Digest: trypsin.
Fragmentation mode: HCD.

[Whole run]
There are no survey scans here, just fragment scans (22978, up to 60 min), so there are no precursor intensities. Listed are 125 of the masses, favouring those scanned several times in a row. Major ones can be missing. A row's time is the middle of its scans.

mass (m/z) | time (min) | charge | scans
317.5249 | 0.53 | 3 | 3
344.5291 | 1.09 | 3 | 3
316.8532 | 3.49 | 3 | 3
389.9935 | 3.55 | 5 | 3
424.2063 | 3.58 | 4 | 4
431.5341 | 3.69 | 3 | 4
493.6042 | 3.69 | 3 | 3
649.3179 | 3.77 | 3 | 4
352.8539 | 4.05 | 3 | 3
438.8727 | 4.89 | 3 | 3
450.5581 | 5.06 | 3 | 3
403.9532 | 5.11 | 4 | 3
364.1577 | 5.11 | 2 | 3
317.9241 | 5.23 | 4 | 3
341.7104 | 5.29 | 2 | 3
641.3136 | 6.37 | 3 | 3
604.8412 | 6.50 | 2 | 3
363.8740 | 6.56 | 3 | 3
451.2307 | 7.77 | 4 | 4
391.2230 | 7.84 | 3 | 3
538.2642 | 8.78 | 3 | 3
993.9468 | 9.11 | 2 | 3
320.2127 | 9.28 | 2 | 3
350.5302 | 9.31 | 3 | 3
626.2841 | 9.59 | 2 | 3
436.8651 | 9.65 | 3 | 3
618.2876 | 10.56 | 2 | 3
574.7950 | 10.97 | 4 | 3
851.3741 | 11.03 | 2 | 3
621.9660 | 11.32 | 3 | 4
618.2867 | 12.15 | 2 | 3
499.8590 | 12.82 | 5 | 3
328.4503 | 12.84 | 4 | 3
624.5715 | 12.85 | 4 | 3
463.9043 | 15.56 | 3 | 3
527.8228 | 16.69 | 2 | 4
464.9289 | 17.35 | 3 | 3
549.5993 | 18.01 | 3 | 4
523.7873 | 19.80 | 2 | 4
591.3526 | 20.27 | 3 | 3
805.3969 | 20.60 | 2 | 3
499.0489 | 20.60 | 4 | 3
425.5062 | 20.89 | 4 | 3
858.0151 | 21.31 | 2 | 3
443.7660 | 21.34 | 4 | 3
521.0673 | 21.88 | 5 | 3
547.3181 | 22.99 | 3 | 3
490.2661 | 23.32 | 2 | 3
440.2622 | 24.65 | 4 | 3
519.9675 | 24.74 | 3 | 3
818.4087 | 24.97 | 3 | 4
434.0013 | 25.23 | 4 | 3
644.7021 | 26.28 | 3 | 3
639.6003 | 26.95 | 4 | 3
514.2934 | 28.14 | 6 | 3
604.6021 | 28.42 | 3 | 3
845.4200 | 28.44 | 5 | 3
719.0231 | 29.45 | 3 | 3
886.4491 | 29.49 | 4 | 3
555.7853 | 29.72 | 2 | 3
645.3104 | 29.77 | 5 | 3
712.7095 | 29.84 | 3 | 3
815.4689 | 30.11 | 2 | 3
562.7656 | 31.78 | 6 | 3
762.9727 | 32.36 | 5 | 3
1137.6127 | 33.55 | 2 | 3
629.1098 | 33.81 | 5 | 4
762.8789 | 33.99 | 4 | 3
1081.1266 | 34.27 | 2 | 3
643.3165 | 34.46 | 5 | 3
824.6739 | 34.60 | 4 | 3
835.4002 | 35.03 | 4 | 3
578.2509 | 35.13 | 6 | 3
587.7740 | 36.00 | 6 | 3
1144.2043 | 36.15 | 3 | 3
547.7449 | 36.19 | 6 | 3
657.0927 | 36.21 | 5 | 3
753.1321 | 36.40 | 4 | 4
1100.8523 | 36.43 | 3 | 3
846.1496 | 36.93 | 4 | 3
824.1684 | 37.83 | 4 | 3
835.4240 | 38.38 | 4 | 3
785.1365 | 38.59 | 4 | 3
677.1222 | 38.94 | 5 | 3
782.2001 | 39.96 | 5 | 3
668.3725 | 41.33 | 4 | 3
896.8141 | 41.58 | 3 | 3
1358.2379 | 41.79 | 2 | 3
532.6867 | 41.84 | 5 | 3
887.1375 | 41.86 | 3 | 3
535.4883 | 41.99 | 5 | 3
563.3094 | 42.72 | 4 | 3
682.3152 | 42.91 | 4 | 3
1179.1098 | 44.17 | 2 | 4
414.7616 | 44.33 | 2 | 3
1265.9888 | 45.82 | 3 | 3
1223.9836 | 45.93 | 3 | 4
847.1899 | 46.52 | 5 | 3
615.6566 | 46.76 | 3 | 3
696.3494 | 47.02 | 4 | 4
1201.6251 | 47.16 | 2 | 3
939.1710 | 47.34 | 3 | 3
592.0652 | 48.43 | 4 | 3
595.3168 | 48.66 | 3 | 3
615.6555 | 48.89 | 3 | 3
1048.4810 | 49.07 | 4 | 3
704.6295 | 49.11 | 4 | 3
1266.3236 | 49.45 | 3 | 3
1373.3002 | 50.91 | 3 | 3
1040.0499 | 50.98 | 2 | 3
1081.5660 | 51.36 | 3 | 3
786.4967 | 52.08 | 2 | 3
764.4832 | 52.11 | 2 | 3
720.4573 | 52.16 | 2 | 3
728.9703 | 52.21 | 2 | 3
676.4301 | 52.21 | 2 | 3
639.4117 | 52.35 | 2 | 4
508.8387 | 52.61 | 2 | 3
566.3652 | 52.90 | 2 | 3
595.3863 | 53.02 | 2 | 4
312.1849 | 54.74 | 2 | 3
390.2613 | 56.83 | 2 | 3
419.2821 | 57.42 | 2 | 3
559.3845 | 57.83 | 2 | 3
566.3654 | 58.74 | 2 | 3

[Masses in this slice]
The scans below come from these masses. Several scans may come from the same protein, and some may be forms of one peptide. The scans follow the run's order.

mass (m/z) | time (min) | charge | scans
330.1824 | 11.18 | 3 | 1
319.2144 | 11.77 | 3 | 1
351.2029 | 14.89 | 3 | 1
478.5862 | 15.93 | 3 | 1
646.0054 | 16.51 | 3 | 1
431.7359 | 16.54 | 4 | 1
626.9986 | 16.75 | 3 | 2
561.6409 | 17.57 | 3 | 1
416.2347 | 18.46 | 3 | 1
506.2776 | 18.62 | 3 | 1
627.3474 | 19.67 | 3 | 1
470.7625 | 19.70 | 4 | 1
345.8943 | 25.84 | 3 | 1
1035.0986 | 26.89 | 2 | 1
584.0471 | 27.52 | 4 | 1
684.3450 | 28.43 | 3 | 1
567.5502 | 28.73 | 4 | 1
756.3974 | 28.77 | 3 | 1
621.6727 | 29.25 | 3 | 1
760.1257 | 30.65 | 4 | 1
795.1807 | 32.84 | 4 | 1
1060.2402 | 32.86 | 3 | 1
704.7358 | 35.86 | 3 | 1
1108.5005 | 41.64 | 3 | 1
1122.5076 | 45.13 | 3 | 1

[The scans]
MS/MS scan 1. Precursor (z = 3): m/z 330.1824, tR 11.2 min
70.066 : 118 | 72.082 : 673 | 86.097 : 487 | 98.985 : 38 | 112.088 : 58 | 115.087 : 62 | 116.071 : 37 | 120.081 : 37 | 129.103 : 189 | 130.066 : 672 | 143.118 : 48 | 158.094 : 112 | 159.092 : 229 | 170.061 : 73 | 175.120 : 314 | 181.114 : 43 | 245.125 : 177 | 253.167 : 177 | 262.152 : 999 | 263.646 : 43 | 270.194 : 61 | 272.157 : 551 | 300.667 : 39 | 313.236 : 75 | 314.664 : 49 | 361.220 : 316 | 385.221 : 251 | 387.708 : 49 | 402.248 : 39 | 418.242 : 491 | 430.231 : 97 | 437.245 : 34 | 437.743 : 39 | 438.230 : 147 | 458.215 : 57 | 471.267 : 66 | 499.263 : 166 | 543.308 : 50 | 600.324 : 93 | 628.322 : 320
Peptide: LRDWGVSR (confidence 99%)
Identified fragments: 175.120 y1, 262.152 y2, 361.220 y3, 181.114 y3++, 418.242 y4, 438.230 y7++, 270.194 b2, 385.221 b3, 628.322 b5, 314.664 b5++, 158.094 y1-NH3, 245.125 y2-NH3, 253.167 b2-NH3, 600.324 a5, 458.215 int RDW, 72.082 imm V, 86.097 imm L/I, 112.088 imm R-NH3, 159.092 imm W

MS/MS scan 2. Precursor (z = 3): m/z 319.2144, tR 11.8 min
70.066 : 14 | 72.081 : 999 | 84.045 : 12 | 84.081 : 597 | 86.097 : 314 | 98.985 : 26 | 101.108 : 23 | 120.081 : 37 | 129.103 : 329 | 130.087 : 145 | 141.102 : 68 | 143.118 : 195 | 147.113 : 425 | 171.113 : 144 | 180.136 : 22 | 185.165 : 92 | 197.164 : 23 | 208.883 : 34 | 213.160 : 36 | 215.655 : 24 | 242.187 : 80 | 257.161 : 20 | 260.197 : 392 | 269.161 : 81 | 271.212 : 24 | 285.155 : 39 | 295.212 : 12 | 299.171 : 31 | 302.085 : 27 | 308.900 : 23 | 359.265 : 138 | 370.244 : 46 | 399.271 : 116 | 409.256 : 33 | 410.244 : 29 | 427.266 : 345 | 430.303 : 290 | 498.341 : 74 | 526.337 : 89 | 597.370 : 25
Peptide: KLAGGVAVIK (confidence 99%)
Identified fragments: 147.113 y1, 260.197 y2, 359.265 y3, 180.136 y3++, 430.303 y4, 215.655 y4++, 242.187 b2, 370.244 b4, 427.266 b5, 526.337 b6, 597.370 b7, 129.103 y1-H2O, 130.087 y1-NH3, 295.212 b3-H2O, 409.256 b5-H2O, 410.244 b5-NH3, 101.108 a1, 399.271 a5, 498.341 a6, 143.118 int VA-CO, 171.113 int VA, 185.165 int VI-CO, 213.160 int VI, 285.155 int AGGV, 299.171 int LAGG, 72.081 imm V, 84.081 imm K-NH3, 86.097 imm L/I

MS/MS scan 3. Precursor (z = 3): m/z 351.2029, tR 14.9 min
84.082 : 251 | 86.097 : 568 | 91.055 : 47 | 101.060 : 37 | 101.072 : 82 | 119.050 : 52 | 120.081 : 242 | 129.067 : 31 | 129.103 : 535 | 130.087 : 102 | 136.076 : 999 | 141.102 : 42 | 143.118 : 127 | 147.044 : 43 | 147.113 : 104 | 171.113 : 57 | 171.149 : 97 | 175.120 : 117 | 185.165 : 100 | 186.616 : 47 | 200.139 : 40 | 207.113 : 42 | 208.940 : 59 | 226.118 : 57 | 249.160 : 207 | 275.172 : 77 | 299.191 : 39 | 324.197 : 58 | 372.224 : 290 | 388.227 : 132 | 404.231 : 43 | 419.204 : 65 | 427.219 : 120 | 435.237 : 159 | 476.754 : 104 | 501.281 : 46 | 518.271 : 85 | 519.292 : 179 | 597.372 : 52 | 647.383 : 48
Peptide: YLGAKFPGAK (confidence 99%)
Identified fragments: 147.113 y1, 275.172 y3, 372.224 y4, 186.616 y4++, 519.292 y5, 647.383 y6, 324.197 y6++, 388.227 y8++, 129.103 y1-H2O, 130.087 y1-NH3, 200.139 y2-H2O, 249.160 a2, 101.072 int GA-CO, 129.067 int GA, 143.118 int LG-CO, 171.113 int LG, 226.118 int PGA, 404.231 int GAKF, 84.082 imm K-NH3, 86.097 imm L/I, 120.081 imm F, 136.076 imm Y

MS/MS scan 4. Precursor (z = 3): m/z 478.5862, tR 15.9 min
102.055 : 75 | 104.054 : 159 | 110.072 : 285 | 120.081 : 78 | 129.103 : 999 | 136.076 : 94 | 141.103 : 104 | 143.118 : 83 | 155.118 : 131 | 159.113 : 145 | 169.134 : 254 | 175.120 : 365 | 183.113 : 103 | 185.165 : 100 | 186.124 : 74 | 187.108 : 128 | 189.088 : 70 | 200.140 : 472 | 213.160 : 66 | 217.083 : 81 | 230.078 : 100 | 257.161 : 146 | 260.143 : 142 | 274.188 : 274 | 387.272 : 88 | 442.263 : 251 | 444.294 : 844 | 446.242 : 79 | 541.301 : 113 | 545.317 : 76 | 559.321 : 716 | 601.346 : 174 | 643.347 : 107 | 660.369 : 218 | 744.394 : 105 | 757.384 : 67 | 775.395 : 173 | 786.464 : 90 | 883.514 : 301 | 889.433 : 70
Peptide: MKSVVNDTDGIVR (confidence 99%)
Identified fragments: 175.120 y1, 274.188 y2, 387.272 y3, 444.294 y4, 559.321 y5, 660.369 y6, 775.395 y7, 889.433 y8, 260.143 b2, 446.242 b4, 545.317 b5, 257.161 y2-NH3, 643.347 y6-NH3, 757.384 y7-H2O, 159.113 int SV-CO, 185.165 int IV-CO, 187.108 int SV, 189.088 int DT-CO, 213.160 int IV, 217.083 int DT, 230.078 int ND, 104.054 imm M

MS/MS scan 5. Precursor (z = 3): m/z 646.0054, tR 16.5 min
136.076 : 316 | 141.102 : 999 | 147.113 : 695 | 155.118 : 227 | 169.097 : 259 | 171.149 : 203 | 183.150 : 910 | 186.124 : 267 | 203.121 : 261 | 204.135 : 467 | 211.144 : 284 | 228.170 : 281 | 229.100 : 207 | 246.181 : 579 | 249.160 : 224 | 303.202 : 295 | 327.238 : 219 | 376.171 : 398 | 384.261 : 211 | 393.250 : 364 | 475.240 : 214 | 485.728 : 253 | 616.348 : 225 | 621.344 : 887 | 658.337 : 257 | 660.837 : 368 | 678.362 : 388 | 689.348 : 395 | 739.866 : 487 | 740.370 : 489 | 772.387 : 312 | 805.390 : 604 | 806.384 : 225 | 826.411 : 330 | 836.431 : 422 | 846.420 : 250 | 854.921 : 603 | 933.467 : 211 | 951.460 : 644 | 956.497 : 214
Peptide: KVVMTGPSK[Carbamidomethyl]DNTPMFVK (confidence 70%) or none of these (confidence 30%)
Identified fragments: 147.113 y1, 246.181 y2, 393.250 y3, 621.344 y5, 836.431 y7, 951.460 y8, 660.837 y11++, 689.348 y12++, 739.866 y13++, 805.390 y14++, 854.921 y15++, 228.170 b2, 327.238 b3, 616.348 b6, 658.337 b12++, 772.387 b14++, 211.144 b2-NH3, 155.118 b3-H2O++, 229.100 int PM, 376.171 int PMF, 475.240 int PMFV, 740.370 y13++ isotope

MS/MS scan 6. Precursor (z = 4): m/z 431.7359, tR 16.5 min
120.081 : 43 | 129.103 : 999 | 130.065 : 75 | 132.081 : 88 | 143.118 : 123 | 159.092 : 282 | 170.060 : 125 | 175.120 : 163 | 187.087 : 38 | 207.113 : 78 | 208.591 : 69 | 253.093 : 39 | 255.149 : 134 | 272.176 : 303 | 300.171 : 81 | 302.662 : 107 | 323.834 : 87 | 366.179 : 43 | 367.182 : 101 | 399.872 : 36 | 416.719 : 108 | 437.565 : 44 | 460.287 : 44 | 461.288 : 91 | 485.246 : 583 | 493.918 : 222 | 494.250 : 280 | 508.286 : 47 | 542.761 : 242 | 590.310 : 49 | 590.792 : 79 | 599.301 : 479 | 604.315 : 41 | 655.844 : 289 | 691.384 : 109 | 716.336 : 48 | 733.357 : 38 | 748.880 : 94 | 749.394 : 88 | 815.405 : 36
Peptide: VKWILDHVEGSRER (confidence 99%)
Identified fragments: 175.120 y1, 604.315 y5, 302.662 y5++, 733.357 y6, 367.182 y6++, 416.719 y7++, 485.246 y8++, 323.834 y8+++, 542.761 y9++, 599.301 y10++, 399.872 y10+++, 655.844 y11++, 437.565 y11+++, 748.880 y12++, 716.336 y6-NH3, 815.405 y7-NH3, 590.792 y10-NH3++, 253.093 int DH, 272.176 int WI-CO, 300.171 int WI, 366.179 int LDH, 159.092 imm W

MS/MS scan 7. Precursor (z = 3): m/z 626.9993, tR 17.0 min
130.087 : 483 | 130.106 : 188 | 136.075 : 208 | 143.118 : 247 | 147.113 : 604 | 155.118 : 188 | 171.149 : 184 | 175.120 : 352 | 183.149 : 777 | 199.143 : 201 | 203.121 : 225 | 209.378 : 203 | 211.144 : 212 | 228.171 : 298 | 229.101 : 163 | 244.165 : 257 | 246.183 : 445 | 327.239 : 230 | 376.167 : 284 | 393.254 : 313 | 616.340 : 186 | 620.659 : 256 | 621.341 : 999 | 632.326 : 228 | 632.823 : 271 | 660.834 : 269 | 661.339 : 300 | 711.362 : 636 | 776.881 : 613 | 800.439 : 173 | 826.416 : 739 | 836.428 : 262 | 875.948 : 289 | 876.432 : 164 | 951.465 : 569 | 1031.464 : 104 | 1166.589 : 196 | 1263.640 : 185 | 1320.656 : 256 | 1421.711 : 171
Peptide: KVVMTGPSKDNTPMFVK (confidence 99%)
Identified fragments: 147.113 y1, 246.183 y2, 393.254 y3, 621.341 y5, 836.428 y7, 951.465 y8, 1166.589 y10, 1263.640 y11, 632.326 y11++, 1320.656 y12, 660.834 y12++, 1421.711 y13, 711.362 y13++, 776.881 y14++, 826.416 y15++, 875.948 y16++, 228.171 b2, 327.239 b3, 616.340 b6, 800.439 b8, 130.087 y1-NH3, 211.144 b2-NH3, 155.118 b3-H2O++, 171.149 int VV-CO, 199.143 int VV, 229.101 int PM, 376.167 int PMF, 632.823 y11++ isotope, 661.339 y12++ isotope

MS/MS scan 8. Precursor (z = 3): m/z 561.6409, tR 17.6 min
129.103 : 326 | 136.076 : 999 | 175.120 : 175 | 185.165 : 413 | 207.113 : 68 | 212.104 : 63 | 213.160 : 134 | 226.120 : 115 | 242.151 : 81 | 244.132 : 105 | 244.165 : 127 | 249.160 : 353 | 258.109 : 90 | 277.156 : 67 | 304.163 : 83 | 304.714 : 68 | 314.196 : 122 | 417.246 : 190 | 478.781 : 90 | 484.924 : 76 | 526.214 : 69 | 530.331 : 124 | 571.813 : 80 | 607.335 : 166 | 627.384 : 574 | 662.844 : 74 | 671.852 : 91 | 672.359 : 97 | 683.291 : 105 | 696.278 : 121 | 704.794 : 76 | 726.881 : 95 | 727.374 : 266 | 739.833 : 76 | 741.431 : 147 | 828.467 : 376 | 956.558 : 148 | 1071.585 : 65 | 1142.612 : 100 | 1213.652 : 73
Peptide: VLQEAADKSNPLIER (confidence 99%)
Identified fragments: 175.120 y1, 304.163 y2, 417.246 y3, 530.331 y4, 627.384 y5, 314.196 y5++, 741.431 y6, 828.467 y7, 956.558 y8, 478.781 y8++, 1071.585 y9, 1142.612 y10, 571.813 y10++, 1213.652 y11, 607.335 y11++, 671.852 y12++, 213.160 b2, 727.374 b7, 662.844 y12-H2O++, 726.881 y13-H2O++, 185.165 a2, 212.104 int NP, 242.151 int LQ, 244.132 int DK, 258.109 int QE, 672.359 y12++ isotope

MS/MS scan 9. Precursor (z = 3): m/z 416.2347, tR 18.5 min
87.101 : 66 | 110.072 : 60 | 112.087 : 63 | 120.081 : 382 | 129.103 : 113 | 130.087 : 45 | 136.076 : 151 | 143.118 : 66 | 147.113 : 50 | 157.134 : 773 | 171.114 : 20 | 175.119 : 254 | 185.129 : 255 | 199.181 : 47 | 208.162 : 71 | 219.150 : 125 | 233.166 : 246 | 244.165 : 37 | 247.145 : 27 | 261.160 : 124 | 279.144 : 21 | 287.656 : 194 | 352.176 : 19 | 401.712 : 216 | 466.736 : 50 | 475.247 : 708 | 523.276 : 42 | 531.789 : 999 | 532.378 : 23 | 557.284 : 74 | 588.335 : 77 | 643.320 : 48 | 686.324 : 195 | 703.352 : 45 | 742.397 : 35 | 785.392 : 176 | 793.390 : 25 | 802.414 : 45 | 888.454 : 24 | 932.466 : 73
Peptide: ALLFVENRER (confidence 99%)
Identified fragments: 175.119 y1, 287.656 y4++, 703.352 y5, 352.176 y5++, 802.414 y6, 401.712 y6++, 475.247 y7++, 531.789 y8++, 588.335 y9++, 185.129 b2, 557.284 y4-NH3, 279.144 y4-NH3++, 686.324 y5-NH3, 785.392 y6-NH3, 932.466 y7-NH3, 466.736 y7-NH3++, 523.276 y8-NH3++, 157.134 a2, 219.150 int FV-CO, 233.166 int LF-CO, 247.145 int FV, 261.160 int LF, 112.087 imm R-NH3, 120.081 imm F

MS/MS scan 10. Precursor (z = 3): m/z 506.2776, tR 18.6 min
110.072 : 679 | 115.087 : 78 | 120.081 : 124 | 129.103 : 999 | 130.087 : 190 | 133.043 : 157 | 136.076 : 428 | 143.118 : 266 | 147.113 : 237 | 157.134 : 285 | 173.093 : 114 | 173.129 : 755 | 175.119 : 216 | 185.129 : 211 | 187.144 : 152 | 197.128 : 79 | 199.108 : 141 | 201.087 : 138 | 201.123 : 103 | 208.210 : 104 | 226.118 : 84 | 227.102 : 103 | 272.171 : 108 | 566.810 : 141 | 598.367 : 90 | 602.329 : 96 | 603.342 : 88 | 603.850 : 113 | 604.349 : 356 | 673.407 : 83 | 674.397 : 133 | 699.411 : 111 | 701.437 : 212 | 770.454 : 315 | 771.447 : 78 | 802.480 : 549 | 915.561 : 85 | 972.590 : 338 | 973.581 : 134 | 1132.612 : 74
Peptide: IAEAC[Carbamidomethyl]GITGIRVEK (confidence 50%) or IAEAC[Carbamidomethyl]GITGLRVEK (confidence 50%)
Identified fragments under the best match: 147.113 y1, 701.437 y6, 802.480 y7, 915.561 y8, 972.590 y9, 1132.612 y10, 566.810 y10++, 602.329 y11++, 185.129 b2, 129.103 y1-H2O, 130.087 y1-NH3, 157.134 a2, 133.043 imm C(cam)

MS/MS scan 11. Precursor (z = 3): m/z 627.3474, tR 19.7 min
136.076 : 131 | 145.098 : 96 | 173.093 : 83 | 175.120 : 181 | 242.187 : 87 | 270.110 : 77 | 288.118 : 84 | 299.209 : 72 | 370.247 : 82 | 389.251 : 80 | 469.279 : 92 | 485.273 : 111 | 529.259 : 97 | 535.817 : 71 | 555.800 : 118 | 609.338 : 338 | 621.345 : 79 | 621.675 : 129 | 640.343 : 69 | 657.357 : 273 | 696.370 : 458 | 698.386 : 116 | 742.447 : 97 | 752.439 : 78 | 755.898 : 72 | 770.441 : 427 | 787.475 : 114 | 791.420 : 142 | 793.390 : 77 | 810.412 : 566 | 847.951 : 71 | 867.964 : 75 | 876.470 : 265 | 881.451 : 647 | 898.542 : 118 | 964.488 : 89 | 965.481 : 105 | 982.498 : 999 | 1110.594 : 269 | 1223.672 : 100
Peptide: KGLADTALKTANSGYLTR (confidence 99%)
Identified fragments: 175.120 y1, 389.251 y3, 609.338 y5, 696.370 y6, 810.412 y7, 881.451 y8, 982.498 y9, 1110.594 y10, 555.800 y10++, 1223.672 y11, 698.386 y13++, 755.898 y14++, 791.420 y15++, 876.470 y17++, 299.209 b3, 370.247 b4, 485.273 b5, 657.357 b7, 770.441 b8, 898.542 b9, 535.817 b11++, 793.390 y7-NH3, 964.488 y9-H2O, 867.964 y17-NH3++, 752.439 b8-H2O, 742.447 a8, 621.345 parent-H2O+++, 621.675 parent-NH3+++, 145.098 int TA-CO, 173.093 int TA, 242.187 int LK, 270.110 int ADT-H2O, 288.118 int ADT, 136.076 imm Y

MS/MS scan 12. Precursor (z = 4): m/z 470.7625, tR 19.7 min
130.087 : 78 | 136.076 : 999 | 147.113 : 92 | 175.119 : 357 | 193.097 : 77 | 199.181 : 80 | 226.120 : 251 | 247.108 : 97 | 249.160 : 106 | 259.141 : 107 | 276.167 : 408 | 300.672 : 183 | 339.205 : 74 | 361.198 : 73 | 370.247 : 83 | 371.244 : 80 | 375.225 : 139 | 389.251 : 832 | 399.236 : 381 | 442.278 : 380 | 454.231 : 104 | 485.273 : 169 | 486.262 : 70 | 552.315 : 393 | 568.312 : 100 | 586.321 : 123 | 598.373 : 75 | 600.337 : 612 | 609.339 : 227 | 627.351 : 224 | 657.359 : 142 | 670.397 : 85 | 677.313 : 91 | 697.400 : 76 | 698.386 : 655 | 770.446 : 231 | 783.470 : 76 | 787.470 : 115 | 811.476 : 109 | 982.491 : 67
Same neutral mass as scan 11, in a different charge state and at about the same time. The peaks in common include scan 11's b5, b7, b8, y1, y3, y5, y9 and y13++.
Peptide: KGLADTALKTANSGYLTR (confidence 99%)
Identified fragments: 175.119 y1, 276.167 y2, 389.251 y3, 552.315 y4, 609.339 y5, 982.491 y9, 698.386 y13++, 370.247 b4, 485.273 b5, 586.321 b6, 657.359 b7, 770.446 b8, 259.141 y2-NH3, 371.244 y3-H2O, 568.312 b6-H2O, 627.351 b13-H2O++, 136.076 imm Y

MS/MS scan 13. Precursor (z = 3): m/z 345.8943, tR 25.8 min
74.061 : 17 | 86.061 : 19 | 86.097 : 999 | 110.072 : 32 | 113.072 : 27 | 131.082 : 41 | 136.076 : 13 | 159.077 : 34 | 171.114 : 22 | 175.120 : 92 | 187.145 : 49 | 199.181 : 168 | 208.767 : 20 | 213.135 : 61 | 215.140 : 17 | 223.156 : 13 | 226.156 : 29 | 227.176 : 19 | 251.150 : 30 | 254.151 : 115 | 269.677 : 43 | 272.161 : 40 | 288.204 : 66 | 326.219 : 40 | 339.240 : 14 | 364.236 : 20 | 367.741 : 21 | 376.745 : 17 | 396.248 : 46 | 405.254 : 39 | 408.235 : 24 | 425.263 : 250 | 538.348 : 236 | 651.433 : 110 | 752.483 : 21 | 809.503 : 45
Peptide: LLGTLIHLR (confidence 99%)
Identified fragments: 175.120 y1, 288.204 y2, 425.263 y3, 213.135 y3++, 538.348 y4, 269.677 y4++, 651.433 y5, 326.219 y5++, 752.483 y6, 376.745 y6++, 809.503 y7, 405.254 y7++, 227.176 b2, 408.235 y3-NH3, 367.741 y6-H2O++, 396.248 y7-H2O++, 199.181 a2, 131.082 int GT-CO, 159.077 int GT, 171.114 int LG, 187.145 int TL-CO, 215.140 int TL, 223.156 int IH-CO, 251.150 int IH, 254.151 int LGT-H2O, 272.161 int LGT, 364.236 int LIH, 74.061 imm T, 86.097 imm L/I, 110.072 imm H

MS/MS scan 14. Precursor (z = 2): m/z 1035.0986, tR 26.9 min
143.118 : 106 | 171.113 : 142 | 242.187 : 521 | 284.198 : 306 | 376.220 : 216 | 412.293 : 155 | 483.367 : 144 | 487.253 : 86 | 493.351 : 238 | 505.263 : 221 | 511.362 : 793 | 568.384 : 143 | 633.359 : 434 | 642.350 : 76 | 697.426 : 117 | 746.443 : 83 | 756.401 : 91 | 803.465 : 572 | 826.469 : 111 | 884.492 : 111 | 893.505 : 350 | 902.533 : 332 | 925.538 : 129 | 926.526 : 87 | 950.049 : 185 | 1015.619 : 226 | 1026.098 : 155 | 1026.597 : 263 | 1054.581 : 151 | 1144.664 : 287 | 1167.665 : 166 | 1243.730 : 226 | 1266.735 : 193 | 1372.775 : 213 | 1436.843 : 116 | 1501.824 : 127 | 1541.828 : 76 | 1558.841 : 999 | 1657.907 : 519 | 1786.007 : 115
Peptide: GIIKVGEEVEIVGIKETQK (confidence 99%)
Identified fragments: 376.220 y3, 505.263 y4, 633.359 y5, 746.443 y6, 803.465 y7, 902.533 y8, 1015.619 y9, 1144.664 y10, 1243.730 y11, 1372.775 y12, 1501.824 y13, 1558.841 y14, 1657.907 y15, 1786.007 y16, 893.505 y16++, 950.049 y17++, 171.113 b2, 284.198 b3, 412.293 b4, 511.362 b5, 568.384 b6, 697.426 b7, 826.469 b8, 925.538 b9, 1054.581 b10, 1167.665 b11, 1266.735 b12, 1436.843 b14, 487.253 y4-H2O, 884.492 y16-H2O++, 493.351 b5-H2O, 143.118 a2, 483.367 a5, 1026.098 parent-H2O++, 242.187 int IK, 1026.597 parent-H2O++ isotope

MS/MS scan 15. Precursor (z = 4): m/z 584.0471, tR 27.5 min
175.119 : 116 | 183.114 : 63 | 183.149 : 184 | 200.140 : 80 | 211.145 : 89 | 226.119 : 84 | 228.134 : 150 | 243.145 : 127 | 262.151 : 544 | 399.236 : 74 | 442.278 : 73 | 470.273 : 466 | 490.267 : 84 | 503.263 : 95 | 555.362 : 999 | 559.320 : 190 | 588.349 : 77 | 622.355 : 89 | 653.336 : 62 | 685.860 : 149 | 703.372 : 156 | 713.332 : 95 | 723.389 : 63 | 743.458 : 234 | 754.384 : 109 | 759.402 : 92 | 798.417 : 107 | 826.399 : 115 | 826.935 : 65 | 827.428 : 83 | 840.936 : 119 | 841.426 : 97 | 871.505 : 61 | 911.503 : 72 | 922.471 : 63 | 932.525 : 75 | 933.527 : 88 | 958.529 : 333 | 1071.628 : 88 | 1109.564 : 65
Peptide: YRYETLHADRVLYYIDSR (confidence 90%)
Identified fragments: 175.119 y1, 262.151 y2, 490.267 y4, 653.336 y5, 685.860 y11++, 754.384 y12++, 503.263 y12+++, 713.332 b5, 826.399 b6, 759.402 b12++, 840.936 b13++, 922.471 b14++, 798.417 a6

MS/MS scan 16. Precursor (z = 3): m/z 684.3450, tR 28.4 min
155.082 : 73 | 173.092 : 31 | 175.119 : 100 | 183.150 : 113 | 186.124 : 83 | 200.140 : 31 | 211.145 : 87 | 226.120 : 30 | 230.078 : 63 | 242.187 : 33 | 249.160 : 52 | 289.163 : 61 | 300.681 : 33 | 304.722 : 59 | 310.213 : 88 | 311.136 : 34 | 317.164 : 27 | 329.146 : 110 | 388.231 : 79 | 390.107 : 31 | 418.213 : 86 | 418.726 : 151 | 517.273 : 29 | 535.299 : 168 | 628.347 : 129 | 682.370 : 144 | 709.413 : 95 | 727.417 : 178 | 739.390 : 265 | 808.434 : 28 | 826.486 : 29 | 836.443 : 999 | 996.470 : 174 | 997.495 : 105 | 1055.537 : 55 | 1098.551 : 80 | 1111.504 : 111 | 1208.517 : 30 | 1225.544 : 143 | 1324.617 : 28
Peptide: MGKTPIVVNDC[Carbamidomethyl]PGFFVNR (confidence 99%)
Identified fragments: 175.119 y1, 289.163 y2, 388.231 y3, 535.299 y4, 682.370 y5, 739.390 y6, 836.443 y7, 418.726 y7++, 996.470 y8, 1111.504 y9, 1225.544 y10, 1324.617 y11, 317.164 b3, 418.213 b4, 628.347 b6, 727.417 b7, 826.486 b8, 1208.517 y10-NH3, 709.413 b7-H2O, 155.082 int PG, 183.150 int PI-CO, 186.124 int GK, 211.145 int PI, 230.078 int ND, 310.213 int PIV, 329.146 int VND, 390.107 int NDC[Carbamidomethyl]

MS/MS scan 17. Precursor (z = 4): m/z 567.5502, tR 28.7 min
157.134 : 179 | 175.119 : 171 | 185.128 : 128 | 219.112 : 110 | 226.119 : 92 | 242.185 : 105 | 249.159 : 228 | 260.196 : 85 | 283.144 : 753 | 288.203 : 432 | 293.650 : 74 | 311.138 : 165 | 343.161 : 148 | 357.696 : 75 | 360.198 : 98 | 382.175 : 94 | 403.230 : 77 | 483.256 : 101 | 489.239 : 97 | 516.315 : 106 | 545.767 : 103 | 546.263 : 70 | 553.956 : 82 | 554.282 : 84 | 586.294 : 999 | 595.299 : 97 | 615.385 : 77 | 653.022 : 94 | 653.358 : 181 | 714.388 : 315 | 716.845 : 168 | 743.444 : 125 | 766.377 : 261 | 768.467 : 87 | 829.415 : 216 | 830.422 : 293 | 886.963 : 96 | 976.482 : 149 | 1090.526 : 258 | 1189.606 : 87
Peptide: YFALLKVNEVNFDKPENAR (confidence 99%)
Identified fragments: 175.119 y1, 360.198 y3, 489.239 y4, 586.294 y5, 293.650 y5++, 714.388 y6, 357.696 y6++, 829.415 y7, 976.482 y8, 1090.526 y9, 545.767 y9++, 1189.606 y10, 595.299 y10++, 716.845 y12++, 766.377 y13++, 830.422 y14++, 553.956 y14+++, 886.963 y15++, 653.022 y17+++, 311.138 b2, 382.175 b3, 283.144 a2, 157.134 int AL-CO, 185.128 int AL, 219.112 int FA, 242.185 int LK, 343.161 int VNE, 653.358 y17+++ isotope

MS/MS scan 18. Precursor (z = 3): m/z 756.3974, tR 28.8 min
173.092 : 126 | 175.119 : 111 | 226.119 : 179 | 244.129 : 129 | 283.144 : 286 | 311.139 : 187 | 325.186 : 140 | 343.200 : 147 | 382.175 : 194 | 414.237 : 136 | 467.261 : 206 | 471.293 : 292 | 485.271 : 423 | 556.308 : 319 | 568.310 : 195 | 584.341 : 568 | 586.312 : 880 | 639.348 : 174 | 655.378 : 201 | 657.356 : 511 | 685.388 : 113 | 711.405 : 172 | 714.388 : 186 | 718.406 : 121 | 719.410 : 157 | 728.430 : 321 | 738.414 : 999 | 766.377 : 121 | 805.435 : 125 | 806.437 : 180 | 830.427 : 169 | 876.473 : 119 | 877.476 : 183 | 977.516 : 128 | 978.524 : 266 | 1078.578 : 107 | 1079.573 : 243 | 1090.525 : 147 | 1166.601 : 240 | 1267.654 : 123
Same neutral mass as scan 17, at another charge and at about the same time. Recurring here: that scan's b2, b3, y1, y6, y9, y13++ and y14++.
Peptide: YFALLKVNEVNFDKPENAR (confidence 90%)
Identified fragments: 175.119 y1, 714.388 y6, 1090.525 y9, 766.377 y13++, 830.427 y14++, 311.139 b2, 382.175 b3, 719.410 b6-NH3, 283.144 a2

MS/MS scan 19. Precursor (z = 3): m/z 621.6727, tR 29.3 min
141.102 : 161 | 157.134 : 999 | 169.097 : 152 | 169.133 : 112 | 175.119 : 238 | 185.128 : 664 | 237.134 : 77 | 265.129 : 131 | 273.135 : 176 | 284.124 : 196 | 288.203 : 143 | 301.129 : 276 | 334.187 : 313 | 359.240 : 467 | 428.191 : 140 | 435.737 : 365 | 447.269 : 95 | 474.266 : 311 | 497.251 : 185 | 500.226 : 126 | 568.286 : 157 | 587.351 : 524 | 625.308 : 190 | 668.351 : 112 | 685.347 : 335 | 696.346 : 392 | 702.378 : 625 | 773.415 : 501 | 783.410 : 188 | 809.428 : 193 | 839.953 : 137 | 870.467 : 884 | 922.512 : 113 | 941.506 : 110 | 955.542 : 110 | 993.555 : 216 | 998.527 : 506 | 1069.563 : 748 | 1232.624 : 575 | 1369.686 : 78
Peptide: AIIPVHYAGAPADIN[Deamidated]AIR (confidence 90%)
Identified fragments: 175.119 y1, 288.203 y2, 359.240 y3, 474.266 y4, 587.351 y5, 702.378 y6, 773.415 y7, 870.467 y8, 435.737 y8++, 941.506 y9, 998.527 y10, 1069.563 y11, 1232.624 y12, 1369.686 y13, 685.347 y13++, 783.410 y15++, 839.953 y16++, 185.128 b2, 922.512 b9, 993.555 b10, 157.134 a2, 141.102 int AP-CO, 169.097 int AP, 237.134 int VH, 273.135 int HY-CO, 284.124 int PAD, 301.129 int HY, 334.187 int PVH, 447.269 int IPVH, 497.251 int PVHY, 568.286 int PVHYA, 625.308 int PVHYAG

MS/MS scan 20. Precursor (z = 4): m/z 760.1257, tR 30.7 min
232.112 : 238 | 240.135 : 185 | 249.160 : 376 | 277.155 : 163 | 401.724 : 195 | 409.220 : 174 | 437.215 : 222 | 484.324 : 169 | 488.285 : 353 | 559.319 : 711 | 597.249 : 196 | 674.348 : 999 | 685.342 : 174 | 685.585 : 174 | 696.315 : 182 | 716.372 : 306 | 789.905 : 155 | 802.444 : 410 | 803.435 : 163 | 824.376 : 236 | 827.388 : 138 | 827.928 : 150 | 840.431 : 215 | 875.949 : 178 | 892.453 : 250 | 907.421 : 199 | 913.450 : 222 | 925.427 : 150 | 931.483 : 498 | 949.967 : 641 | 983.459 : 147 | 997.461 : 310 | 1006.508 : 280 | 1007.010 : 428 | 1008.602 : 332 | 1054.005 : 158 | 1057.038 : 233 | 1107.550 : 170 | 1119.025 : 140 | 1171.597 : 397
Peptide: GELHC[Carbamidomethyl]VGATTLDEYRQYIEKDAALER (confidence 99%)
Identified fragments: 488.285 y4, 559.319 y5, 674.348 y6, 802.444 y7, 401.724 y7++, 931.483 y8, 827.928 y13++, 892.453 y14++, 949.967 y15++, 1006.508 y16++, 1057.038 y17++, 1107.550 y18++, 1171.597 y20++, 913.450 y23+++, 437.215 b4, 597.249 b5, 696.315 b6, 824.376 b8, 925.427 b9, 997.461 b17++, 1054.005 b18++, 907.421 b9-H2O, 409.220 a4, 249.160 int YI-CO, 277.155 int YI, 1007.010 y16++ isotope

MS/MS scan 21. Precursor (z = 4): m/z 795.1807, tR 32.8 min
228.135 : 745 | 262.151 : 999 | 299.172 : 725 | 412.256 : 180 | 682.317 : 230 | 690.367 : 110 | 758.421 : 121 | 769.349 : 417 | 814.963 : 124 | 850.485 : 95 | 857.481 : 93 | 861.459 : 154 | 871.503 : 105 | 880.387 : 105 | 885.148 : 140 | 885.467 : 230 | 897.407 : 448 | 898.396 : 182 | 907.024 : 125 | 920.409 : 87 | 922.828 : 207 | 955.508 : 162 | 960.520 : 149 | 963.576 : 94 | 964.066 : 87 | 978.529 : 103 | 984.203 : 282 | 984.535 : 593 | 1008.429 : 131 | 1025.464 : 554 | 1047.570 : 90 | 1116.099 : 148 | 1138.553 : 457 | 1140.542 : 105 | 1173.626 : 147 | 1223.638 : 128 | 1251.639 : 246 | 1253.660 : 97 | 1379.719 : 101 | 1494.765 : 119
Peptide: NIAIIAHVDHGKTTLVDKLLQQSGTFDSR (confidence 99%)
Identified fragments: 262.151 y2, 682.317 y6, 769.349 y7, 897.407 y8, 1025.464 y9, 1138.553 y10, 1251.639 y11, 1379.719 y12, 690.367 y12++, 1494.765 y13, 1047.570 y19++, 1116.099 y20++, 1173.626 y21++, 861.459 y23+++, 922.828 y25+++, 960.520 y26+++, 984.203 y27+++, 228.135 b2, 299.172 b3, 412.256 b4, 880.387 y8-NH3, 1008.429 y9-NH3, 984.535 y27+++ isotope

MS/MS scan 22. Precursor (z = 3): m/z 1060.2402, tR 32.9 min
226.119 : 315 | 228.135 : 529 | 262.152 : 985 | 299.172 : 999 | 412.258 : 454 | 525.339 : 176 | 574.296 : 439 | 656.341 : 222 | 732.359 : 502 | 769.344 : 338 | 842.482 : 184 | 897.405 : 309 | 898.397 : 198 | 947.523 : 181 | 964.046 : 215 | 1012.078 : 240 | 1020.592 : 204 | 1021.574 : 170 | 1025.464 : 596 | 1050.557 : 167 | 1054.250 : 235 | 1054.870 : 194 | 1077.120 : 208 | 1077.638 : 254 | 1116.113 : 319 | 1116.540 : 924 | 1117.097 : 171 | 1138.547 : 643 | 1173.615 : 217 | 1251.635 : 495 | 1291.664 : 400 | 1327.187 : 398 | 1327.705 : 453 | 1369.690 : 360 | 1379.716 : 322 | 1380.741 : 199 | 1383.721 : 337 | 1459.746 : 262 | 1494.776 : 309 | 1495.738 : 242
Peptide: NIAIIAHVDHGKTTLVDKLLQQSGTFDSR with an M+1 precursor (confidence 99%)
Identified fragments: 262.152 y2, 769.344 y7, 897.405 y8, 1025.464 y9, 1138.547 y10, 1251.635 y11, 1379.716 y12, 1494.776 y13, 1116.113 y20++, 1173.615 y21++, 1291.664 y23++, 1327.187 y24++, 1383.721 y25++, 228.135 b2, 299.172 b3, 412.258 b4, 525.339 b5, 947.523 b9, 842.482 b16++, 964.046 b18++, 1020.592 b19++, 1077.120 b20++, 1012.078 b19-NH3++, 1054.250 parent-NH3+++

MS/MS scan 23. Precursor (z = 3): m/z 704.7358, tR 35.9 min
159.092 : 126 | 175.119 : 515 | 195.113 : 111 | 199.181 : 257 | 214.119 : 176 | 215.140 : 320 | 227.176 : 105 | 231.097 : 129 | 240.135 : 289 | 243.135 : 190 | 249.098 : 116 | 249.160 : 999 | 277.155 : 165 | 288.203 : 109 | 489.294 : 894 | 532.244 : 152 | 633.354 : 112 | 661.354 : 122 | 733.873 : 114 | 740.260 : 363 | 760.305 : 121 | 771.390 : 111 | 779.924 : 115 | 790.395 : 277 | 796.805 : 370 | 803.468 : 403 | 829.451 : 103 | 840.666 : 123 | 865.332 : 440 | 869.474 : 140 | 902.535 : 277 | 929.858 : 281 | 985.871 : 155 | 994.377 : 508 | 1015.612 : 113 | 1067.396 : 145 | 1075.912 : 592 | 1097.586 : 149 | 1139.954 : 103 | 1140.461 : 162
Peptide: [Carbamyl]-GIIKVGEEVEIVGIKETQK (confidence 35%) or none of these (confidence 65%)
Identified fragments: 633.354 y5, 803.468 y7, 902.535 y8, 1015.612 y9, 779.924 y14++, 829.451 y15++, 214.119 b2, 869.474 b8, 1097.586 b10

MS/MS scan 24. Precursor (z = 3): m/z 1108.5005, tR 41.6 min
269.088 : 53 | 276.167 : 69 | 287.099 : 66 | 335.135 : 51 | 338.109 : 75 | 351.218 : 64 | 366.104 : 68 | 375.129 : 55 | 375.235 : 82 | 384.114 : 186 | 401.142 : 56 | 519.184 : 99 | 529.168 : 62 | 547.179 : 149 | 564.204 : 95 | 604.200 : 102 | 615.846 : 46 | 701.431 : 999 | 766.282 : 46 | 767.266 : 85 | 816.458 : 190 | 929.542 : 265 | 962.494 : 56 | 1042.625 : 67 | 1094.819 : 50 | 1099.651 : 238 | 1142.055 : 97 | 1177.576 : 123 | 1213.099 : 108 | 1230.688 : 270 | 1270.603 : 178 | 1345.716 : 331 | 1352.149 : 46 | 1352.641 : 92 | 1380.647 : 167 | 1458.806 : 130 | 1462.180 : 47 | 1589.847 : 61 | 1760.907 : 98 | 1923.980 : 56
Peptide: GGDGNYGYN[Deamidated]AATEEYGNMIDMGILDPTKVTR (confidence 98%)
Identified fragments: 276.167 y2, 375.235 y3, 701.431 y6, 351.218 y6++, 816.458 y7, 929.542 y8, 1042.625 y9, 1099.651 y10, 1230.688 y11, 615.846 y11++, 1345.716 y12, 1458.806 y13, 1589.847 y14, 1760.907 y16, 1923.980 y17, 962.494 y17++, 1142.055 y20++, 1177.576 y21++, 1213.099 y22++, 1270.603 y23++, 1352.149 y24++, 1380.647 y25++, 1462.180 y26++, 287.099 b4, 401.142 b5, 564.204 b6, 269.088 b4-H2O, 384.114 b5-NH3, 547.179 b6-NH3, 604.200 b7-NH3, 766.282 b8-H2O, 767.266 b8-NH3, 335.135 int GNY, 1352.641 y24++ isotope

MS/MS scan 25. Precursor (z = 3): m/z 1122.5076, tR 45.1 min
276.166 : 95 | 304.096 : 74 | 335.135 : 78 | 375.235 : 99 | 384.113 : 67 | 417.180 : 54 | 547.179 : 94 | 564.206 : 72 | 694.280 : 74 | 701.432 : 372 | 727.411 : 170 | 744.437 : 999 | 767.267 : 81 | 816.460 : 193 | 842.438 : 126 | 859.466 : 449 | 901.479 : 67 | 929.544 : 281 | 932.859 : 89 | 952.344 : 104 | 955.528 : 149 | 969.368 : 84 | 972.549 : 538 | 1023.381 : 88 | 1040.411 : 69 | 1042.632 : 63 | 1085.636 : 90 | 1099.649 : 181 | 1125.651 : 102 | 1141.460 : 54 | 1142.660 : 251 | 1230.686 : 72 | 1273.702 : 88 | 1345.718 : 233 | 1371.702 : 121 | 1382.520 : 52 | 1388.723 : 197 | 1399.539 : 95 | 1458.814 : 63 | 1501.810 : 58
Compared with scan 24, the neutral mass is about 42.02 Da heavier. Shared peaks include scan 24's b6, y2 and y3.
Peptide: GGDGNYGYNAATEEYGNMIDMGILDPTK[Carbamyl]VTR (confidence 90%)
Identified fragments: 276.166 y2, 375.235 y3, 744.437 y6, 859.466 y7, 972.549 y8, 1085.636 y9, 1142.660 y10, 1273.702 y11, 1388.723 y12, 1501.810 y13, 564.206 b6, 969.368 b10, 1040.411 b11, 1141.460 b12, 1399.539 b14, 727.411 y6-NH3, 842.438 y7-NH3, 955.528 y8-NH3, 1371.702 y12-NH3, 384.113 b5-NH3, 547.179 b6-NH3, 767.267 b8-NH3, 952.344 b10-NH3, 1023.381 b11-NH3, 1382.520 b14-NH3, 304.096 int DMG, 335.135 int GNY, 417.180 int IDMG

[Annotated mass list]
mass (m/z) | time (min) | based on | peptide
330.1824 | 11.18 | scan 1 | LRDWGVSR
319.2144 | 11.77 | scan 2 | KLAGGVAVIK
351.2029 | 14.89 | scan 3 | YLGAKFPGAK
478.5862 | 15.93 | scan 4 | MKSVVNDTDGIVR
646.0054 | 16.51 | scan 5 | KVVMTGPSK[Carbamidomethyl]DNTPMFVK (uncertain)
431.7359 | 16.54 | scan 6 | VKWILDHVEGSRER
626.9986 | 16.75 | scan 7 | KVVMTGPSKDNTPMFVK
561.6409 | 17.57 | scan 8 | VLQEAADKSNPLIER
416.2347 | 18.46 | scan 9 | ALLFVENRER
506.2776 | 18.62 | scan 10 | IAEAC[Carbamidomethyl]GITGIRVEK (I or L uncertain)
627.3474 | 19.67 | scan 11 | KGLADTALKTANSGYLTR
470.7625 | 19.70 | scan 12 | KGLADTALKTANSGYLTR
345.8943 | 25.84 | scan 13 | LLGTLIHLR
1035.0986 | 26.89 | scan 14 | GIIKVGEEVEIVGIKETQK
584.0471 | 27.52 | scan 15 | YRYETLHADRVLYYIDSR
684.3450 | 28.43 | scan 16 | MGKTPIVVNDC[Carbamidomethyl]PGFFVNR
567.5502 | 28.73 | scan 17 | YFALLKVNEVNFDKPENAR
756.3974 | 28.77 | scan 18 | YFALLKVNEVNFDKPENAR
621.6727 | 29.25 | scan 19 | AIIPVHYAGAPADIN[Deamidated]AIR
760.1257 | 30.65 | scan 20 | GELHC[Carbamidomethyl]VGATTLDEYRQYIEKDAALER
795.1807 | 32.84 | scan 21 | NIAIIAHVDHGKTTLVDKLLQQSGTFDSR
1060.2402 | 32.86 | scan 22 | NIAIIAHVDHGKTTLVDKLLQQSGTFDSR with an M+1 precursor
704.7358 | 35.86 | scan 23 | [Carbamyl]-GIIKVGEEVEIVGIKETQK (only a guess)
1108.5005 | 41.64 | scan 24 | GGDGNYGYN[Deamidated]AATEEYGNMIDMGILDPTKVTR
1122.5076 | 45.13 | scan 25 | GGDGNYGYNAATEEYGNMIDMGILDPTK[Carbamyl]VTR